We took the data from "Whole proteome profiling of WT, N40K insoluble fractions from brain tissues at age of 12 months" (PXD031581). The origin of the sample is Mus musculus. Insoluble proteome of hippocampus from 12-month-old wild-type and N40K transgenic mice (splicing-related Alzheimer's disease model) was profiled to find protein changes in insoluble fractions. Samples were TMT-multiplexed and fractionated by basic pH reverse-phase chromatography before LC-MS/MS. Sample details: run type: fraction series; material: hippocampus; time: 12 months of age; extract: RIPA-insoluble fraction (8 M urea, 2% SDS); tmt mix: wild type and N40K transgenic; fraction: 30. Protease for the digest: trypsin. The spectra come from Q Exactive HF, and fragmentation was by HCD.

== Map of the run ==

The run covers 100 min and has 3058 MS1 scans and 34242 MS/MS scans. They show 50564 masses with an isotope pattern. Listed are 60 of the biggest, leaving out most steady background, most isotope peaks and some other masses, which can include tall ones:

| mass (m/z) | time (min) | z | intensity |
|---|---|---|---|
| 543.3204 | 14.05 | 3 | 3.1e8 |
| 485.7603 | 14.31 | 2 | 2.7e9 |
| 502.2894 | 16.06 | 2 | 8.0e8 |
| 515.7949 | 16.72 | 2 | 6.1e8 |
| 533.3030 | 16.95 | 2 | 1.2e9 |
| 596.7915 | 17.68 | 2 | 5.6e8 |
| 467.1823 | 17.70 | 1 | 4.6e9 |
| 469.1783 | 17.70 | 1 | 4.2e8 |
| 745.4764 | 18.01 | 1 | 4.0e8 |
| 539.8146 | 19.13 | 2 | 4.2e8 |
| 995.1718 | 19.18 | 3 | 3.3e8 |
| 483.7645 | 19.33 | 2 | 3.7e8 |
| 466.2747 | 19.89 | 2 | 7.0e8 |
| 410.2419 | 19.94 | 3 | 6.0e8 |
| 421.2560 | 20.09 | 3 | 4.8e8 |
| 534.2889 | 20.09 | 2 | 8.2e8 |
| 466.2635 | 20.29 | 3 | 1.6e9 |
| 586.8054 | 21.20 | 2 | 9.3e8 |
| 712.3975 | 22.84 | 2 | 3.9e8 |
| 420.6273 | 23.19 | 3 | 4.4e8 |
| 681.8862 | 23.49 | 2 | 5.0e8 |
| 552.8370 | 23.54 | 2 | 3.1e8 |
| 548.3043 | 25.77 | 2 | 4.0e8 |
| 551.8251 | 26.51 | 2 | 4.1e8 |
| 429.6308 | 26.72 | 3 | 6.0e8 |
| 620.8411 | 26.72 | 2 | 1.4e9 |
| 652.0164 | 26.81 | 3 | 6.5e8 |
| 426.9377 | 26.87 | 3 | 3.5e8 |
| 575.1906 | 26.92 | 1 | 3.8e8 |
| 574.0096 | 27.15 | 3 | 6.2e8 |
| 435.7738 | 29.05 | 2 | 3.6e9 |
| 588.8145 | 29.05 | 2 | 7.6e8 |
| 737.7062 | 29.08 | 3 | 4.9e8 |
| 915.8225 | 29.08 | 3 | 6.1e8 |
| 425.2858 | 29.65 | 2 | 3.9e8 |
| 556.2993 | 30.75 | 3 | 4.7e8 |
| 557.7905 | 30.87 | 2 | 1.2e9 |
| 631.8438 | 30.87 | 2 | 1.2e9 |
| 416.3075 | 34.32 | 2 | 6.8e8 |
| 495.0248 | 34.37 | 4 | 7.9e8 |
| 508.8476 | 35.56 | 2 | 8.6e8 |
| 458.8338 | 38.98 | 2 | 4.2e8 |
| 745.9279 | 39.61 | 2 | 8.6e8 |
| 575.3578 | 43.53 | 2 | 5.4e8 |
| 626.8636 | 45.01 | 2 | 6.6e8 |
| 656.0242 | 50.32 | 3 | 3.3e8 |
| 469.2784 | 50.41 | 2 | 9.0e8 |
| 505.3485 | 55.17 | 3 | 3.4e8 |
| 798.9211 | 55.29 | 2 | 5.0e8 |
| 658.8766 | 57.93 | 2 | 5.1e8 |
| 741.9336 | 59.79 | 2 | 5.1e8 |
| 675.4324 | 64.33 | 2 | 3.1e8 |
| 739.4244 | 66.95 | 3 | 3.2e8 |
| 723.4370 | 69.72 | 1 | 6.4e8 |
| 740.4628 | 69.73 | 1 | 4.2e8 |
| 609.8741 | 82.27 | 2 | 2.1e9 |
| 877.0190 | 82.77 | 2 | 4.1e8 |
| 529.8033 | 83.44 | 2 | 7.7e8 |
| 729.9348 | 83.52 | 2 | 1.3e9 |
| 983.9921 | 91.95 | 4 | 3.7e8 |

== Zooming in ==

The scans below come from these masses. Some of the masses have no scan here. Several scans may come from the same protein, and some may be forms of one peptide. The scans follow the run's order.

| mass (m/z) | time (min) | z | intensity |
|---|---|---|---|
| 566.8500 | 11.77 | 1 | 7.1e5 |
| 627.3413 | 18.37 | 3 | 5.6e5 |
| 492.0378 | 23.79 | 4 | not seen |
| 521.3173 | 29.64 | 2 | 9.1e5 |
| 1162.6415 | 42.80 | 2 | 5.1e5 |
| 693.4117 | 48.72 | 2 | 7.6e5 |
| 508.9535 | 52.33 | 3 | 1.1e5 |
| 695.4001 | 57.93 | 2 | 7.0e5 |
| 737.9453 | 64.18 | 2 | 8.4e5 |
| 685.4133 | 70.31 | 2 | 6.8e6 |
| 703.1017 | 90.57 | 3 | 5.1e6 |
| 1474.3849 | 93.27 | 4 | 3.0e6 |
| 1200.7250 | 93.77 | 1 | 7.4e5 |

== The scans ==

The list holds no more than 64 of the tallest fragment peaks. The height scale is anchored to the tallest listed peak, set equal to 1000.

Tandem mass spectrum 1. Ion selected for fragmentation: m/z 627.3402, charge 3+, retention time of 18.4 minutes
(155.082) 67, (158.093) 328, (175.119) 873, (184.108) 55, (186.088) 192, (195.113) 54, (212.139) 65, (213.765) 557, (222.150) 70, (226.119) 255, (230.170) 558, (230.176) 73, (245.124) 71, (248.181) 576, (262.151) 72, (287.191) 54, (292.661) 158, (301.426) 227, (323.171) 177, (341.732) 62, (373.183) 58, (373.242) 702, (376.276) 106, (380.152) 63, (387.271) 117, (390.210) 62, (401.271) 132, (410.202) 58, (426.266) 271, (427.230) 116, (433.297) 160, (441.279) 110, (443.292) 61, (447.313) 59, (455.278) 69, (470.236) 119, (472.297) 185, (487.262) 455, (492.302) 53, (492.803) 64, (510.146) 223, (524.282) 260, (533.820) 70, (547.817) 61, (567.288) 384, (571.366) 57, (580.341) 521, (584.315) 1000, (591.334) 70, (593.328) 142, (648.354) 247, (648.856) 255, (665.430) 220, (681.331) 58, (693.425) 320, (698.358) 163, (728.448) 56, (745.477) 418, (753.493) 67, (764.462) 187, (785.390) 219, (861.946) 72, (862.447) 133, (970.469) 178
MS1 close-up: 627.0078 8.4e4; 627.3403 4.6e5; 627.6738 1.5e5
Shortlist: {"GPAPFPEK[TMT6plex]NEQPPSR": "85%"}
Protein: Death-inducer obliterator 1 (Dido1, Q8C9B9)
Peak assignments: b2 = 155.082, y1-NH3 = 158.093, y1 = 175.119, b3 = 226.119, cleaved tag = 230.170, y2-NH3 = 245.124, y2 = 262.151, y5^2+ = 292.661, b4 = 323.171, internal QPPS = 410.202, b5 = 470.236, b6 = 567.288, y5 = 584.315, y9-H2O^2+ = 648.354, y9-H2O^2+ isotope = 648.856

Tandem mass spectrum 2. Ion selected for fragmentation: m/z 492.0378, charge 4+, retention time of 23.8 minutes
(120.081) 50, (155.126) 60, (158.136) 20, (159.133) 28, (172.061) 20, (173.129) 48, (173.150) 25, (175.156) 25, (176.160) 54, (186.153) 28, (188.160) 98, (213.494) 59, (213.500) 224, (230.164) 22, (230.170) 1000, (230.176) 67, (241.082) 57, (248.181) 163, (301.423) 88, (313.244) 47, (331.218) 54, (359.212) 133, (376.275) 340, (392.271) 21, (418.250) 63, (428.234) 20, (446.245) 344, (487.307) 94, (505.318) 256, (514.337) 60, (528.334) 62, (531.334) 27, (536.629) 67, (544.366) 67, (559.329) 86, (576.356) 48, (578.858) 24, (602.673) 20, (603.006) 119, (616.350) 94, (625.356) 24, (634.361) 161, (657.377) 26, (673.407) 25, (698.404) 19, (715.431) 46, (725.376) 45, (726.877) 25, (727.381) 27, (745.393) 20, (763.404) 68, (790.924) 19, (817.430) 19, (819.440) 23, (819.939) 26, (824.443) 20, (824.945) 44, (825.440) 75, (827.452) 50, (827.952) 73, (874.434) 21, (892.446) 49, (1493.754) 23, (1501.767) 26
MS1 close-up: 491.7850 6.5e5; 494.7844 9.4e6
Shortlist: {"[TMT6plex]-ESIRK[TMT6plex]EEEEK[TMT6plex] at M+1": "99%"}
Protein: Intersectin-2 (Itsn2, Q9Z0R6)
Peak assignments: cleaved tag = 230.170, a1 = 331.218, b1 = 359.212, y1 = 376.275, a2 = 418.250, b2-H2O = 428.234, b2 = 446.245, y2-H2O = 487.307, y2 = 505.318, b5-NH3^2+ = 528.334, a3 = 531.334, b3 = 559.329, y3-H2O = 616.350, y6^2+ = 625.356, y3 = 634.361, b7-NH3^2+ = 657.377, b4-NH3 = 698.404, b4 = 715.431, y4-H2O = 745.393, y4 = 763.404, y5-H2O = 874.434, y5 = 892.446

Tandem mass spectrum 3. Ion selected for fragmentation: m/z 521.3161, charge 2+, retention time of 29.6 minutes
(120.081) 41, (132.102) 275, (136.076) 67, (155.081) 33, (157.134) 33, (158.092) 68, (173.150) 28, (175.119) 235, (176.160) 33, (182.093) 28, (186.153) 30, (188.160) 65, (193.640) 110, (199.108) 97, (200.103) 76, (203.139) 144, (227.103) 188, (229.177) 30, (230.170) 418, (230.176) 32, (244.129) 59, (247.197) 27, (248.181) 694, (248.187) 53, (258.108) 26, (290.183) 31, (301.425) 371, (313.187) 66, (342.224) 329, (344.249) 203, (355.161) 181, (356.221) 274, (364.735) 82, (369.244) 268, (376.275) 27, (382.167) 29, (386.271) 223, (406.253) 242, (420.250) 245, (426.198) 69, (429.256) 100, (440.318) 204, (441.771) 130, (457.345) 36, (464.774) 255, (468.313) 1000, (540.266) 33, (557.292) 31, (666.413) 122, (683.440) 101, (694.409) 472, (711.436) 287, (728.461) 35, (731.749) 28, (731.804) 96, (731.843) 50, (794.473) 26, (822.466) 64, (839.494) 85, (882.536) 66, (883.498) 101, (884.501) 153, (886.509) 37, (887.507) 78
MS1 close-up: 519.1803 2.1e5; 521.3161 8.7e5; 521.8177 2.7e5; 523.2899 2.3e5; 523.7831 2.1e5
Shortlist: {"[TMT6plex]-RVPEQAL": "95%"}
Protein: Muscarinic acetylcholine receptor M3 (Chrm3, Q9ERZ3)
Peak assignments: y1 = 132.102, y2 = 203.139, cleaved tag = 230.170, y3-H2O = 313.187, internal PEQ = 355.161, b4^2+ = 356.221, b1 = 386.271, b5^2+ = 420.250, internal PEQA = 426.198, a2 = 457.345, b2-NH3 = 468.313, y5-NH3 = 540.266, y5 = 557.292, a4 = 683.440, b4-NH3 = 694.409, b4 = 711.436, b5-NH3 = 822.466, b5 = 839.494

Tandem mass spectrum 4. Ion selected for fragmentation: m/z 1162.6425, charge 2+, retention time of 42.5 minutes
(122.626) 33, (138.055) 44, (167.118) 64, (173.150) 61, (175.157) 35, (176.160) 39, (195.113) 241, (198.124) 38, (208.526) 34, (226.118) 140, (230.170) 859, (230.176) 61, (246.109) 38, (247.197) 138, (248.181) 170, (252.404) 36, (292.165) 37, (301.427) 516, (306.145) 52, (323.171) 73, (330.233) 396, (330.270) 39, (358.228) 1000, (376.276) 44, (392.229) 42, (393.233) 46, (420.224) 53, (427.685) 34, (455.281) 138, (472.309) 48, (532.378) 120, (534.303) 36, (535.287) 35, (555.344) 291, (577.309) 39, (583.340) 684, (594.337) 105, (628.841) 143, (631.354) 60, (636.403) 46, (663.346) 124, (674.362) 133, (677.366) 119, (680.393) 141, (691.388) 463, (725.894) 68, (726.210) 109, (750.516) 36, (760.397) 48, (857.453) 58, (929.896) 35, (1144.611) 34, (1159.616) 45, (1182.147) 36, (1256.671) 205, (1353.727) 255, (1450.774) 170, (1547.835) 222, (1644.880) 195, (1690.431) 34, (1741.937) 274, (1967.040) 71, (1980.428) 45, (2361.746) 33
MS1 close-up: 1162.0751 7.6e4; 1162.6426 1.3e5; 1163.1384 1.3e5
Shortlist: {"[TMT6plex]-QPQPPPPPPPATAQPPPGAPR": "99%"}
Protein: Striatin-interacting protein 1 (Strip1, Q8C079)
Peak assignments: internal PP-CO = 167.118, internal PP = 195.113, internal PQ-CO = 198.124, internal PQ = 226.118, cleaved tag = 230.170, internal PPP = 292.165, internal PQP = 323.171, a1 = 330.233, b1 = 358.228, internal PQPP = 420.224, b2 = 455.281, internal PPPATA = 535.287, a3 = 555.344, y6-NH3 = 577.309, b3 = 583.340, y6 = 594.337, y13^2+ = 628.841, y7-NH3 = 674.362, y14^2+ = 677.366, b4 = 680.393, y7 = 691.388, y15^2+ = 725.894, y12 = 1159.616, y13 = 1256.671, y14 = 1353.727, y15 = 1450.774, y16 = 1547.835, y17 = 1644.880, y18 = 1741.937, y20 = 1967.040

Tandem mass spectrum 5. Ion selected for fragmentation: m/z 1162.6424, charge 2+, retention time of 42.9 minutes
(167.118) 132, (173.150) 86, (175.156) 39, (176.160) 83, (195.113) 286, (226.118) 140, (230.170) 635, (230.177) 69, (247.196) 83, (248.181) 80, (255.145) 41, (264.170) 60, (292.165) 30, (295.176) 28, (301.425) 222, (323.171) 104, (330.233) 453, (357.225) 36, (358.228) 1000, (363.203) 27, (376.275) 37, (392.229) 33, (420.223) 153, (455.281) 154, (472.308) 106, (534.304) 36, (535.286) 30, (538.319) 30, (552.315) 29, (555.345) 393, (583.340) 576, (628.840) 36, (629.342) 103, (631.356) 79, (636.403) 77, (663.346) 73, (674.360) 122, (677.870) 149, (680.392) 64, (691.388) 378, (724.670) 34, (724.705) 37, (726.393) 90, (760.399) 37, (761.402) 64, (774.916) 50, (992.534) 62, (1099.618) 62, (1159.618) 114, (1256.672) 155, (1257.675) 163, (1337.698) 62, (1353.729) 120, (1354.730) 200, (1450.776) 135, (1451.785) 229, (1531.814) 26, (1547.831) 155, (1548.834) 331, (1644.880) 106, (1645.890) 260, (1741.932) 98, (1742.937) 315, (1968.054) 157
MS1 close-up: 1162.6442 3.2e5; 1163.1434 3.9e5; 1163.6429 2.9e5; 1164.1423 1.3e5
The same precursor as scan 4 and at about the same time. Recurring here: that scan's y12, y13, y13^2+, y14, y15, y16, y17 and y18.
Shortlist: {"[TMT6plex]-QPQPPPPPPPATAQPPPGAPR": "99%"}
Protein: Striatin-interacting protein 1 (Strip1, Q8C079)
Peak assignments: internal PP-CO = 167.118, internal PP = 195.113, internal PQ = 226.118, cleaved tag = 230.170, y2-NH3 = 255.145, internal PPP = 292.165, internal PQP = 323.171, a1 = 330.233, b1 = 358.228, internal PPPA = 363.203, internal PQPP = 420.223, b2 = 455.281, internal PPPATA = 535.286, a3 = 555.345, b3 = 583.340, y13^2+ = 628.840, y7-NH3 = 674.360, b4 = 680.392, y7 = 691.388, y12 = 1159.618, y13 = 1256.672, y13 isotope = 1257.675, y14 = 1353.729, y15 = 1450.776, y15 isotope = 1451.785, y16 = 1547.831, y17 = 1644.880, y18 = 1741.932

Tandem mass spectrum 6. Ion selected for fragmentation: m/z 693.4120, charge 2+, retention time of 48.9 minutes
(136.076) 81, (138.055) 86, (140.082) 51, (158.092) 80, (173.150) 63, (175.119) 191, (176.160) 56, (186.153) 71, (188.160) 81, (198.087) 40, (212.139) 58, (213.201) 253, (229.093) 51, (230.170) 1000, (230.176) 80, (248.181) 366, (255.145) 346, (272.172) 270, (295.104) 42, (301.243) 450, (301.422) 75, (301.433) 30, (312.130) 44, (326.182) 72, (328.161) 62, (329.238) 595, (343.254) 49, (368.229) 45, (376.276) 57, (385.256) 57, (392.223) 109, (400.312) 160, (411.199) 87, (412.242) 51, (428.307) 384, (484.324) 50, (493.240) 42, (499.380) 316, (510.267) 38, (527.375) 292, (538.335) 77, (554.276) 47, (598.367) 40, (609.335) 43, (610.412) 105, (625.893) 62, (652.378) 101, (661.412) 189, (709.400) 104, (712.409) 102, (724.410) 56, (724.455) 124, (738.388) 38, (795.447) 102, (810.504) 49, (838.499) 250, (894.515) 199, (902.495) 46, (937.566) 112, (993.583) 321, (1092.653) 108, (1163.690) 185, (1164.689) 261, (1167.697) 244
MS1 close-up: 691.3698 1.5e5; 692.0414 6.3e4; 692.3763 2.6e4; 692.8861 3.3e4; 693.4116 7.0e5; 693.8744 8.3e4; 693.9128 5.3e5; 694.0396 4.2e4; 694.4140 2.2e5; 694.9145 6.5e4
Shortlist: {"[TMT6plex]-VVVM[Oxidation]NNVLPR": "99%"}
Protein: Phosphatidylinositol 4-phosphate 5-kinase type-1 gamma (Pip5k1c, O70161)
Peak assignments: y1-NH3 = 158.092, y1 = 175.119, cleaved tag = 230.170, y2-NH3 = 255.145, y2 = 272.172, a1 = 301.243, internal NNV = 328.161, b1 = 329.238, y3-NH3 = 368.229, y3 = 385.256, a2 = 400.312, b2 = 428.307, y4 = 484.324, a3 = 499.380, b3 = 527.375, y5 = 598.367, b4-CH4SO = 610.412, parent-CH4SO^2+ = 661.412, y6 = 712.409, b5-CH4SO = 724.455, y7-CH4SO = 795.447, b6-CH4SO = 838.499, y8-CH4SO = 894.515, b6 = 902.495, b7-CH4SO = 937.566, y9-CH4SO = 993.583

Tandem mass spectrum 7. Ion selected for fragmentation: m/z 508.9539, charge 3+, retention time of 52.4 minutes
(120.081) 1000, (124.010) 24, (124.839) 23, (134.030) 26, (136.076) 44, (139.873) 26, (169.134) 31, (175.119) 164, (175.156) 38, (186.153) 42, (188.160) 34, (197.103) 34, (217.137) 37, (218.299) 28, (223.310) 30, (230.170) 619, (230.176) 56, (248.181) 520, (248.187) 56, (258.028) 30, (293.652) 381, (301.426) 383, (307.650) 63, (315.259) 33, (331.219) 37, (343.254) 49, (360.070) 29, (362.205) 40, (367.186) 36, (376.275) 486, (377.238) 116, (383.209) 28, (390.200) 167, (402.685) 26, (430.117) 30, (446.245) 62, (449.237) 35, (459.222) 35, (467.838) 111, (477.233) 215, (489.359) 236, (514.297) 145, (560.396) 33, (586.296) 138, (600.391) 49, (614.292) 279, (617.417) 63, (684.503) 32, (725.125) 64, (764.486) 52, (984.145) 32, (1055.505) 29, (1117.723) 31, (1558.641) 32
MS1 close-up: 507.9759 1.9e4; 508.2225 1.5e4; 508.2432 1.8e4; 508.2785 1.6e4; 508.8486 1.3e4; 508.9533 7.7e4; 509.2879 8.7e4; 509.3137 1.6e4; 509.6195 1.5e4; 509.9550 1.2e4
Shortlist: {"[TMT6plex]-C[Carbamidomethyl]SHFFQLK[TMT6plex]": "99%"}
Protein: C-Jun-amino-terminal kinase-interacting protein 1 (Mapk8ip1, Q9WVI9)
Peak assignments: imm. F = 120.081, cleaved tag = 230.170, b3^2+ = 307.650, a1 = 362.205, y1 = 376.275, b1 = 390.200, a2 = 449.237, b2-H2O = 459.222, b2 = 477.233, y2 = 489.359, a3 = 586.296, y3-NH3 = 600.391, b3 = 614.292, y3 = 617.417, y4 = 764.486

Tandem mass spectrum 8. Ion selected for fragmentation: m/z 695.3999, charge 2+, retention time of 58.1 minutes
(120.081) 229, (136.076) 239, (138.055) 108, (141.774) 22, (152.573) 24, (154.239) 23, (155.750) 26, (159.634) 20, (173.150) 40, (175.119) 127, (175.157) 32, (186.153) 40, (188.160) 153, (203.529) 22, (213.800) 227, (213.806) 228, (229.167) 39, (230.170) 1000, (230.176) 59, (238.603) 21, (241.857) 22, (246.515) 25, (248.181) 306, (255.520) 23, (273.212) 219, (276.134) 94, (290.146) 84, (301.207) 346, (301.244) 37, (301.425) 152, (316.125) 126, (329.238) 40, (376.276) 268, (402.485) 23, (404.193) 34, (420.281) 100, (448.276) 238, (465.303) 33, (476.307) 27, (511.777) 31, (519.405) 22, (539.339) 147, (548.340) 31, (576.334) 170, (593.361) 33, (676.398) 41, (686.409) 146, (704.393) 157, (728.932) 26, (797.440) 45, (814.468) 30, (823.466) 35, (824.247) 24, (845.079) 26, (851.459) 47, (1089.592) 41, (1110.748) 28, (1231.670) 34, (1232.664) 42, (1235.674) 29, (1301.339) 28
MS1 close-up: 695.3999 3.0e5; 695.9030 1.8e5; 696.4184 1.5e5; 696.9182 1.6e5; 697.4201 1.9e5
Shortlist: {"[TMT6plex]-AFQQFYK[TMT6plex]": "99%"}
Protein: C-Jun-amino-terminal kinase-interacting protein 1 (Mapk8ip1, Q9WVI9)
Peak assignments: imm. F = 120.081, imm. Y = 136.076, cleaved tag = 230.170, a1 = 273.212, internal FQ = 276.134, b1 = 301.207, y1 = 376.276, internal FQQ = 404.193, a2 = 420.281, b2 = 448.276, y2 = 539.339, a3 = 548.340, b3 = 576.334, a4 = 676.398, y3 = 686.409, b4 = 704.393, y4-NH3 = 797.440, y4 = 814.468, a5 = 823.466, b5 = 851.459, y6 = 1089.592

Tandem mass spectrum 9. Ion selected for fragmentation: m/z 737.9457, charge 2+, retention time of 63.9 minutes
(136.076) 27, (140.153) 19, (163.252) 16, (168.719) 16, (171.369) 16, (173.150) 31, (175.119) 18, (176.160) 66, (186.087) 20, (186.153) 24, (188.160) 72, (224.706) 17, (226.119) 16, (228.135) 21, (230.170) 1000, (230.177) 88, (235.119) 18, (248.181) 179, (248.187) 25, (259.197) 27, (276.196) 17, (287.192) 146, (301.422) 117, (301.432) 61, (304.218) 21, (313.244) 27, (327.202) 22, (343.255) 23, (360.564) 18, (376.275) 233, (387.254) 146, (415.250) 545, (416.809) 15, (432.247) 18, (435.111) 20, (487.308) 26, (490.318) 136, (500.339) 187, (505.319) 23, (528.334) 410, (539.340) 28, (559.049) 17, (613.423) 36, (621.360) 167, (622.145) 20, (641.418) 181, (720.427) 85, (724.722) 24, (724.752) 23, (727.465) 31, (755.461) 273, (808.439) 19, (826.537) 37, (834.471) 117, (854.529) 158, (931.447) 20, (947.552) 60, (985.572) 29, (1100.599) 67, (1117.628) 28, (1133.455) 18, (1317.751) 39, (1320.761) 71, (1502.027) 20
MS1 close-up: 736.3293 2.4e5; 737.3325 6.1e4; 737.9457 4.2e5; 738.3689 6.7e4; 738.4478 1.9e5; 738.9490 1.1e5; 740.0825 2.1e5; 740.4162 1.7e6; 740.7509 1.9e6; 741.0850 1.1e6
Shortlist: {"[TMT6plex]-GQLINVMNK[TMT6plex]": "99%"}
Protein: Intersectin-2 (Itsn2, Q9Z0R6)
Peak assignments: internal IN = 228.135, cleaved tag = 230.170, a1 = 259.197, b1 = 287.192, internal INV = 327.202, y1 = 376.275, a2 = 387.254, b2 = 415.250, y2 = 490.318, a3 = 500.339, b3 = 528.334, a4 = 613.423, y3 = 621.360, b4 = 641.418, y4 = 720.427, a5 = 727.465, b5 = 755.461, a6 = 826.537, y5 = 834.471, b6 = 854.529, y6 = 947.552, b7 = 985.572

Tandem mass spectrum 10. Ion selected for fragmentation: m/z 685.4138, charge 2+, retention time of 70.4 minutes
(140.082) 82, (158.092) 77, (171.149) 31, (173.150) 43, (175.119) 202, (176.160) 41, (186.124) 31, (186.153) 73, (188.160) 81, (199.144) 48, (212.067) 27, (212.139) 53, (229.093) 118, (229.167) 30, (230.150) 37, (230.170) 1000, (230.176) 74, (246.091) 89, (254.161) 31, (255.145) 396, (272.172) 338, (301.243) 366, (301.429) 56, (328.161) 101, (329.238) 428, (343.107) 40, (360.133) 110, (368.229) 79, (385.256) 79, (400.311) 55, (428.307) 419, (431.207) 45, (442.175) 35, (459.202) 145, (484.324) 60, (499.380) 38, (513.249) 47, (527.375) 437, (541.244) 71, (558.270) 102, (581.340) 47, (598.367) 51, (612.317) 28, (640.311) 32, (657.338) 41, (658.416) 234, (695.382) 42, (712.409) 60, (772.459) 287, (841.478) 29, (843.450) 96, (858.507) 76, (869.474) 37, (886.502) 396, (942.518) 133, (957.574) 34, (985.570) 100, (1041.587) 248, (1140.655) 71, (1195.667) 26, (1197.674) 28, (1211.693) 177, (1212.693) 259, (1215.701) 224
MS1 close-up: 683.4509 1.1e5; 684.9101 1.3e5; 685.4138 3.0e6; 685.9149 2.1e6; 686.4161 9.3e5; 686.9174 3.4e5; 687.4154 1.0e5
Compared with scan 6, the neutral mass is about 16.00 Da lighter. Shared peaks include that scan's b2, b3, y1, y2, y3, y4, y5 and y6. Shifted by that mass: scan 6's b6 to 886.502.
Shortlist: {"[TMT6plex]-VVVMNNVLPR": "99%"}
Protein: Phosphatidylinositol 4-phosphate 5-kinase type-1 gamma (Pip5k1c, O70161)
Peak assignments: y1-NH3 = 158.092, internal VV-CO = 171.149, y1 = 175.119, internal VV = 199.144, internal NN = 229.093, cleaved tag = 230.170, internal MN = 246.091, y2-H2O = 254.161, y2-NH3 = 255.145, y2 = 272.172, a1 = 301.243, internal NNV = 328.161, b1 = 329.238, internal MNN = 360.133, y3-NH3 = 368.229, y3 = 385.256, a2 = 400.311, b2 = 428.307, internal VMNN = 459.202, y4 = 484.324, a3 = 499.380, b3 = 527.375, y5-NH3 = 581.340, y5 = 598.367, b4 = 658.416, y6-NH3 = 695.382, y6 = 712.409, b5 = 772.459, y7 = 843.450, a6 = 858.507, b6-NH3 = 869.474, b6 = 886.502, y8 = 942.518, a7 = 957.574, b7 = 985.570, y9 = 1041.587

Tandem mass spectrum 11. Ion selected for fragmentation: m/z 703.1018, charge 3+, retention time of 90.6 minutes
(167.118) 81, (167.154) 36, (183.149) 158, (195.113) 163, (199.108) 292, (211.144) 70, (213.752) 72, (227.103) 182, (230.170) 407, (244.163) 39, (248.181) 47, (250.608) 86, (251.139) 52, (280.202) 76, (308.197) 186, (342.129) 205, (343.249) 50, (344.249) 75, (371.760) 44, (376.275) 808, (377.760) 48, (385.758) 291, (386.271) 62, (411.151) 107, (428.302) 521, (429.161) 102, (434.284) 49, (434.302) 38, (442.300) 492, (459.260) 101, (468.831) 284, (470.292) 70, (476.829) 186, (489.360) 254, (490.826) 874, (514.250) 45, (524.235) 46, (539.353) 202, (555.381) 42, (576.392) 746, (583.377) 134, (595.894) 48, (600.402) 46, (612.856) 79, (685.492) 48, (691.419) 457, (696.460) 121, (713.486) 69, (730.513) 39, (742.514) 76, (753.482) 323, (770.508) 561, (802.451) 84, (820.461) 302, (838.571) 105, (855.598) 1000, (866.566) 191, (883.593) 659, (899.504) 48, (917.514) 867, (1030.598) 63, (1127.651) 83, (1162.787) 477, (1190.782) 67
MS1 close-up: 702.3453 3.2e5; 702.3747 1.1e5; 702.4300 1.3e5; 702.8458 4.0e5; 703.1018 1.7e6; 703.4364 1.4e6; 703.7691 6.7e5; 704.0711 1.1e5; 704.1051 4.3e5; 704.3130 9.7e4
Shortlist: {"[TMT6plex]-RTLLGLPPLPEDSIK[TMT6plex]": "99%"}
Protein: Striatin-interacting protein 1 (Strip1, Q8C079)
Peak assignments: internal PP-CO = 167.118, internal LP-CO = 183.149, internal PP = 195.113, internal PE-CO = 199.108, internal LP = 211.144, internal PE = 227.103, cleaved tag = 230.170, b2^2+ = 244.163, internal LPP = 308.197, internal PED = 342.129, y1 = 376.275, b5^2+ = 385.758, b1 = 386.271, internal PEDS = 429.161, b6^2+ = 442.300, y6^2+ = 459.260, b2-NH3 = 470.292, y2 = 489.360, b7^2+ = 490.826, b8^2+ = 539.353, y3 = 576.392, b3-NH3 = 583.377, b9^2+ = 595.894, b3 = 600.402, y9^2+ = 612.856, a4 = 685.492, y4 = 691.419, b4-NH3 = 696.460, b4 = 713.486, a5 = 742.514, b5-NH3 = 753.482, b5 = 770.508, y5-H2O = 802.451, y5 = 820.461, a6 = 855.598, b6-NH3 = 866.566, b6 = 883.593, y6-H2O = 899.504, y6 = 917.514, y7 = 1030.598, y8 = 1127.651, a9 = 1162.787, b9 = 1190.782

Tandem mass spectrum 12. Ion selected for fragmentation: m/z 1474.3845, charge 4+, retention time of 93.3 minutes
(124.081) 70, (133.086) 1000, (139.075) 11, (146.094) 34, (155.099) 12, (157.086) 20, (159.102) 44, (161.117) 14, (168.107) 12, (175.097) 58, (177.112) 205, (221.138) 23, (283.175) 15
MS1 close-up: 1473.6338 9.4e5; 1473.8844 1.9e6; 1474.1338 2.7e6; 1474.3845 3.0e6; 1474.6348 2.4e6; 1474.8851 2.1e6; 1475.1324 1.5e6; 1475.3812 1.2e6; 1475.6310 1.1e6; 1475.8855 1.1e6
Shortlist: unidentified

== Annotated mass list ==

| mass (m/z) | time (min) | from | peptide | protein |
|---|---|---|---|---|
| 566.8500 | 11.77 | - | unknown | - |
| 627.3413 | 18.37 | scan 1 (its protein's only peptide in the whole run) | GPAPFPEK[TMT6plex]NEQPPSR | Dido1 (rests on one peptide) |
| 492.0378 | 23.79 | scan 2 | [TMT6plex]-ESIRK[TMT6plex]EEEEK[TMT6plex] at M+1 | Itsn2 |
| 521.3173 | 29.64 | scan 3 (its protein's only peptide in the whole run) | [TMT6plex]-RVPEQAL | Chrm3 (rests on one peptide) |
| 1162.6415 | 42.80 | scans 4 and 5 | [TMT6plex]-QPQPPPPPPPATAQPPPGAPR | Strip1 |
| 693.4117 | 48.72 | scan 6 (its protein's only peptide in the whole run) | [TMT6plex]-VVVM[Oxidation]NNVLPR | Pip5k1c (rests on one peptide) |
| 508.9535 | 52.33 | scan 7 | [TMT6plex]-C[Carbamidomethyl]SHFFQLK[TMT6plex] | Mapk8ip1 |
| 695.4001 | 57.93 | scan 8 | [TMT6plex]-AFQQFYK[TMT6plex] | Mapk8ip1 |
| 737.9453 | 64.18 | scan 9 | [TMT6plex]-GQLINVMNK[TMT6plex] | Itsn2 |
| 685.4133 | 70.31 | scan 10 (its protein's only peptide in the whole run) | [TMT6plex]-VVVMNNVLPR | Pip5k1c (rests on one peptide) |
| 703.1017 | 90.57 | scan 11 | [TMT6plex]-RTLLGLPPLPEDSIK[TMT6plex] | Strip1 |
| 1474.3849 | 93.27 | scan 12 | unknown | - |
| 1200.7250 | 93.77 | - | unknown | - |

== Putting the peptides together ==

- Scans 2 and 9: 2 peptides of Intersectin-2 (Itsn2, Q9Z0R6). These scans cover residues 680-689 and 1112-1120 of its 1659 residues.
- Scans 4, 5 and 11: 2 peptides of Striatin-interacting protein 1 (Strip1, Q8C079). These scans cover residues 17-37 and 312-326 of its 837 residues.
- Scans 7 and 8: 2 peptides of C-Jun-amino-terminal kinase-interacting protein 1 (Mapk8ip1, Q9WVI9). These scans cover residues 631-638 and 686-692 of its 707 residues.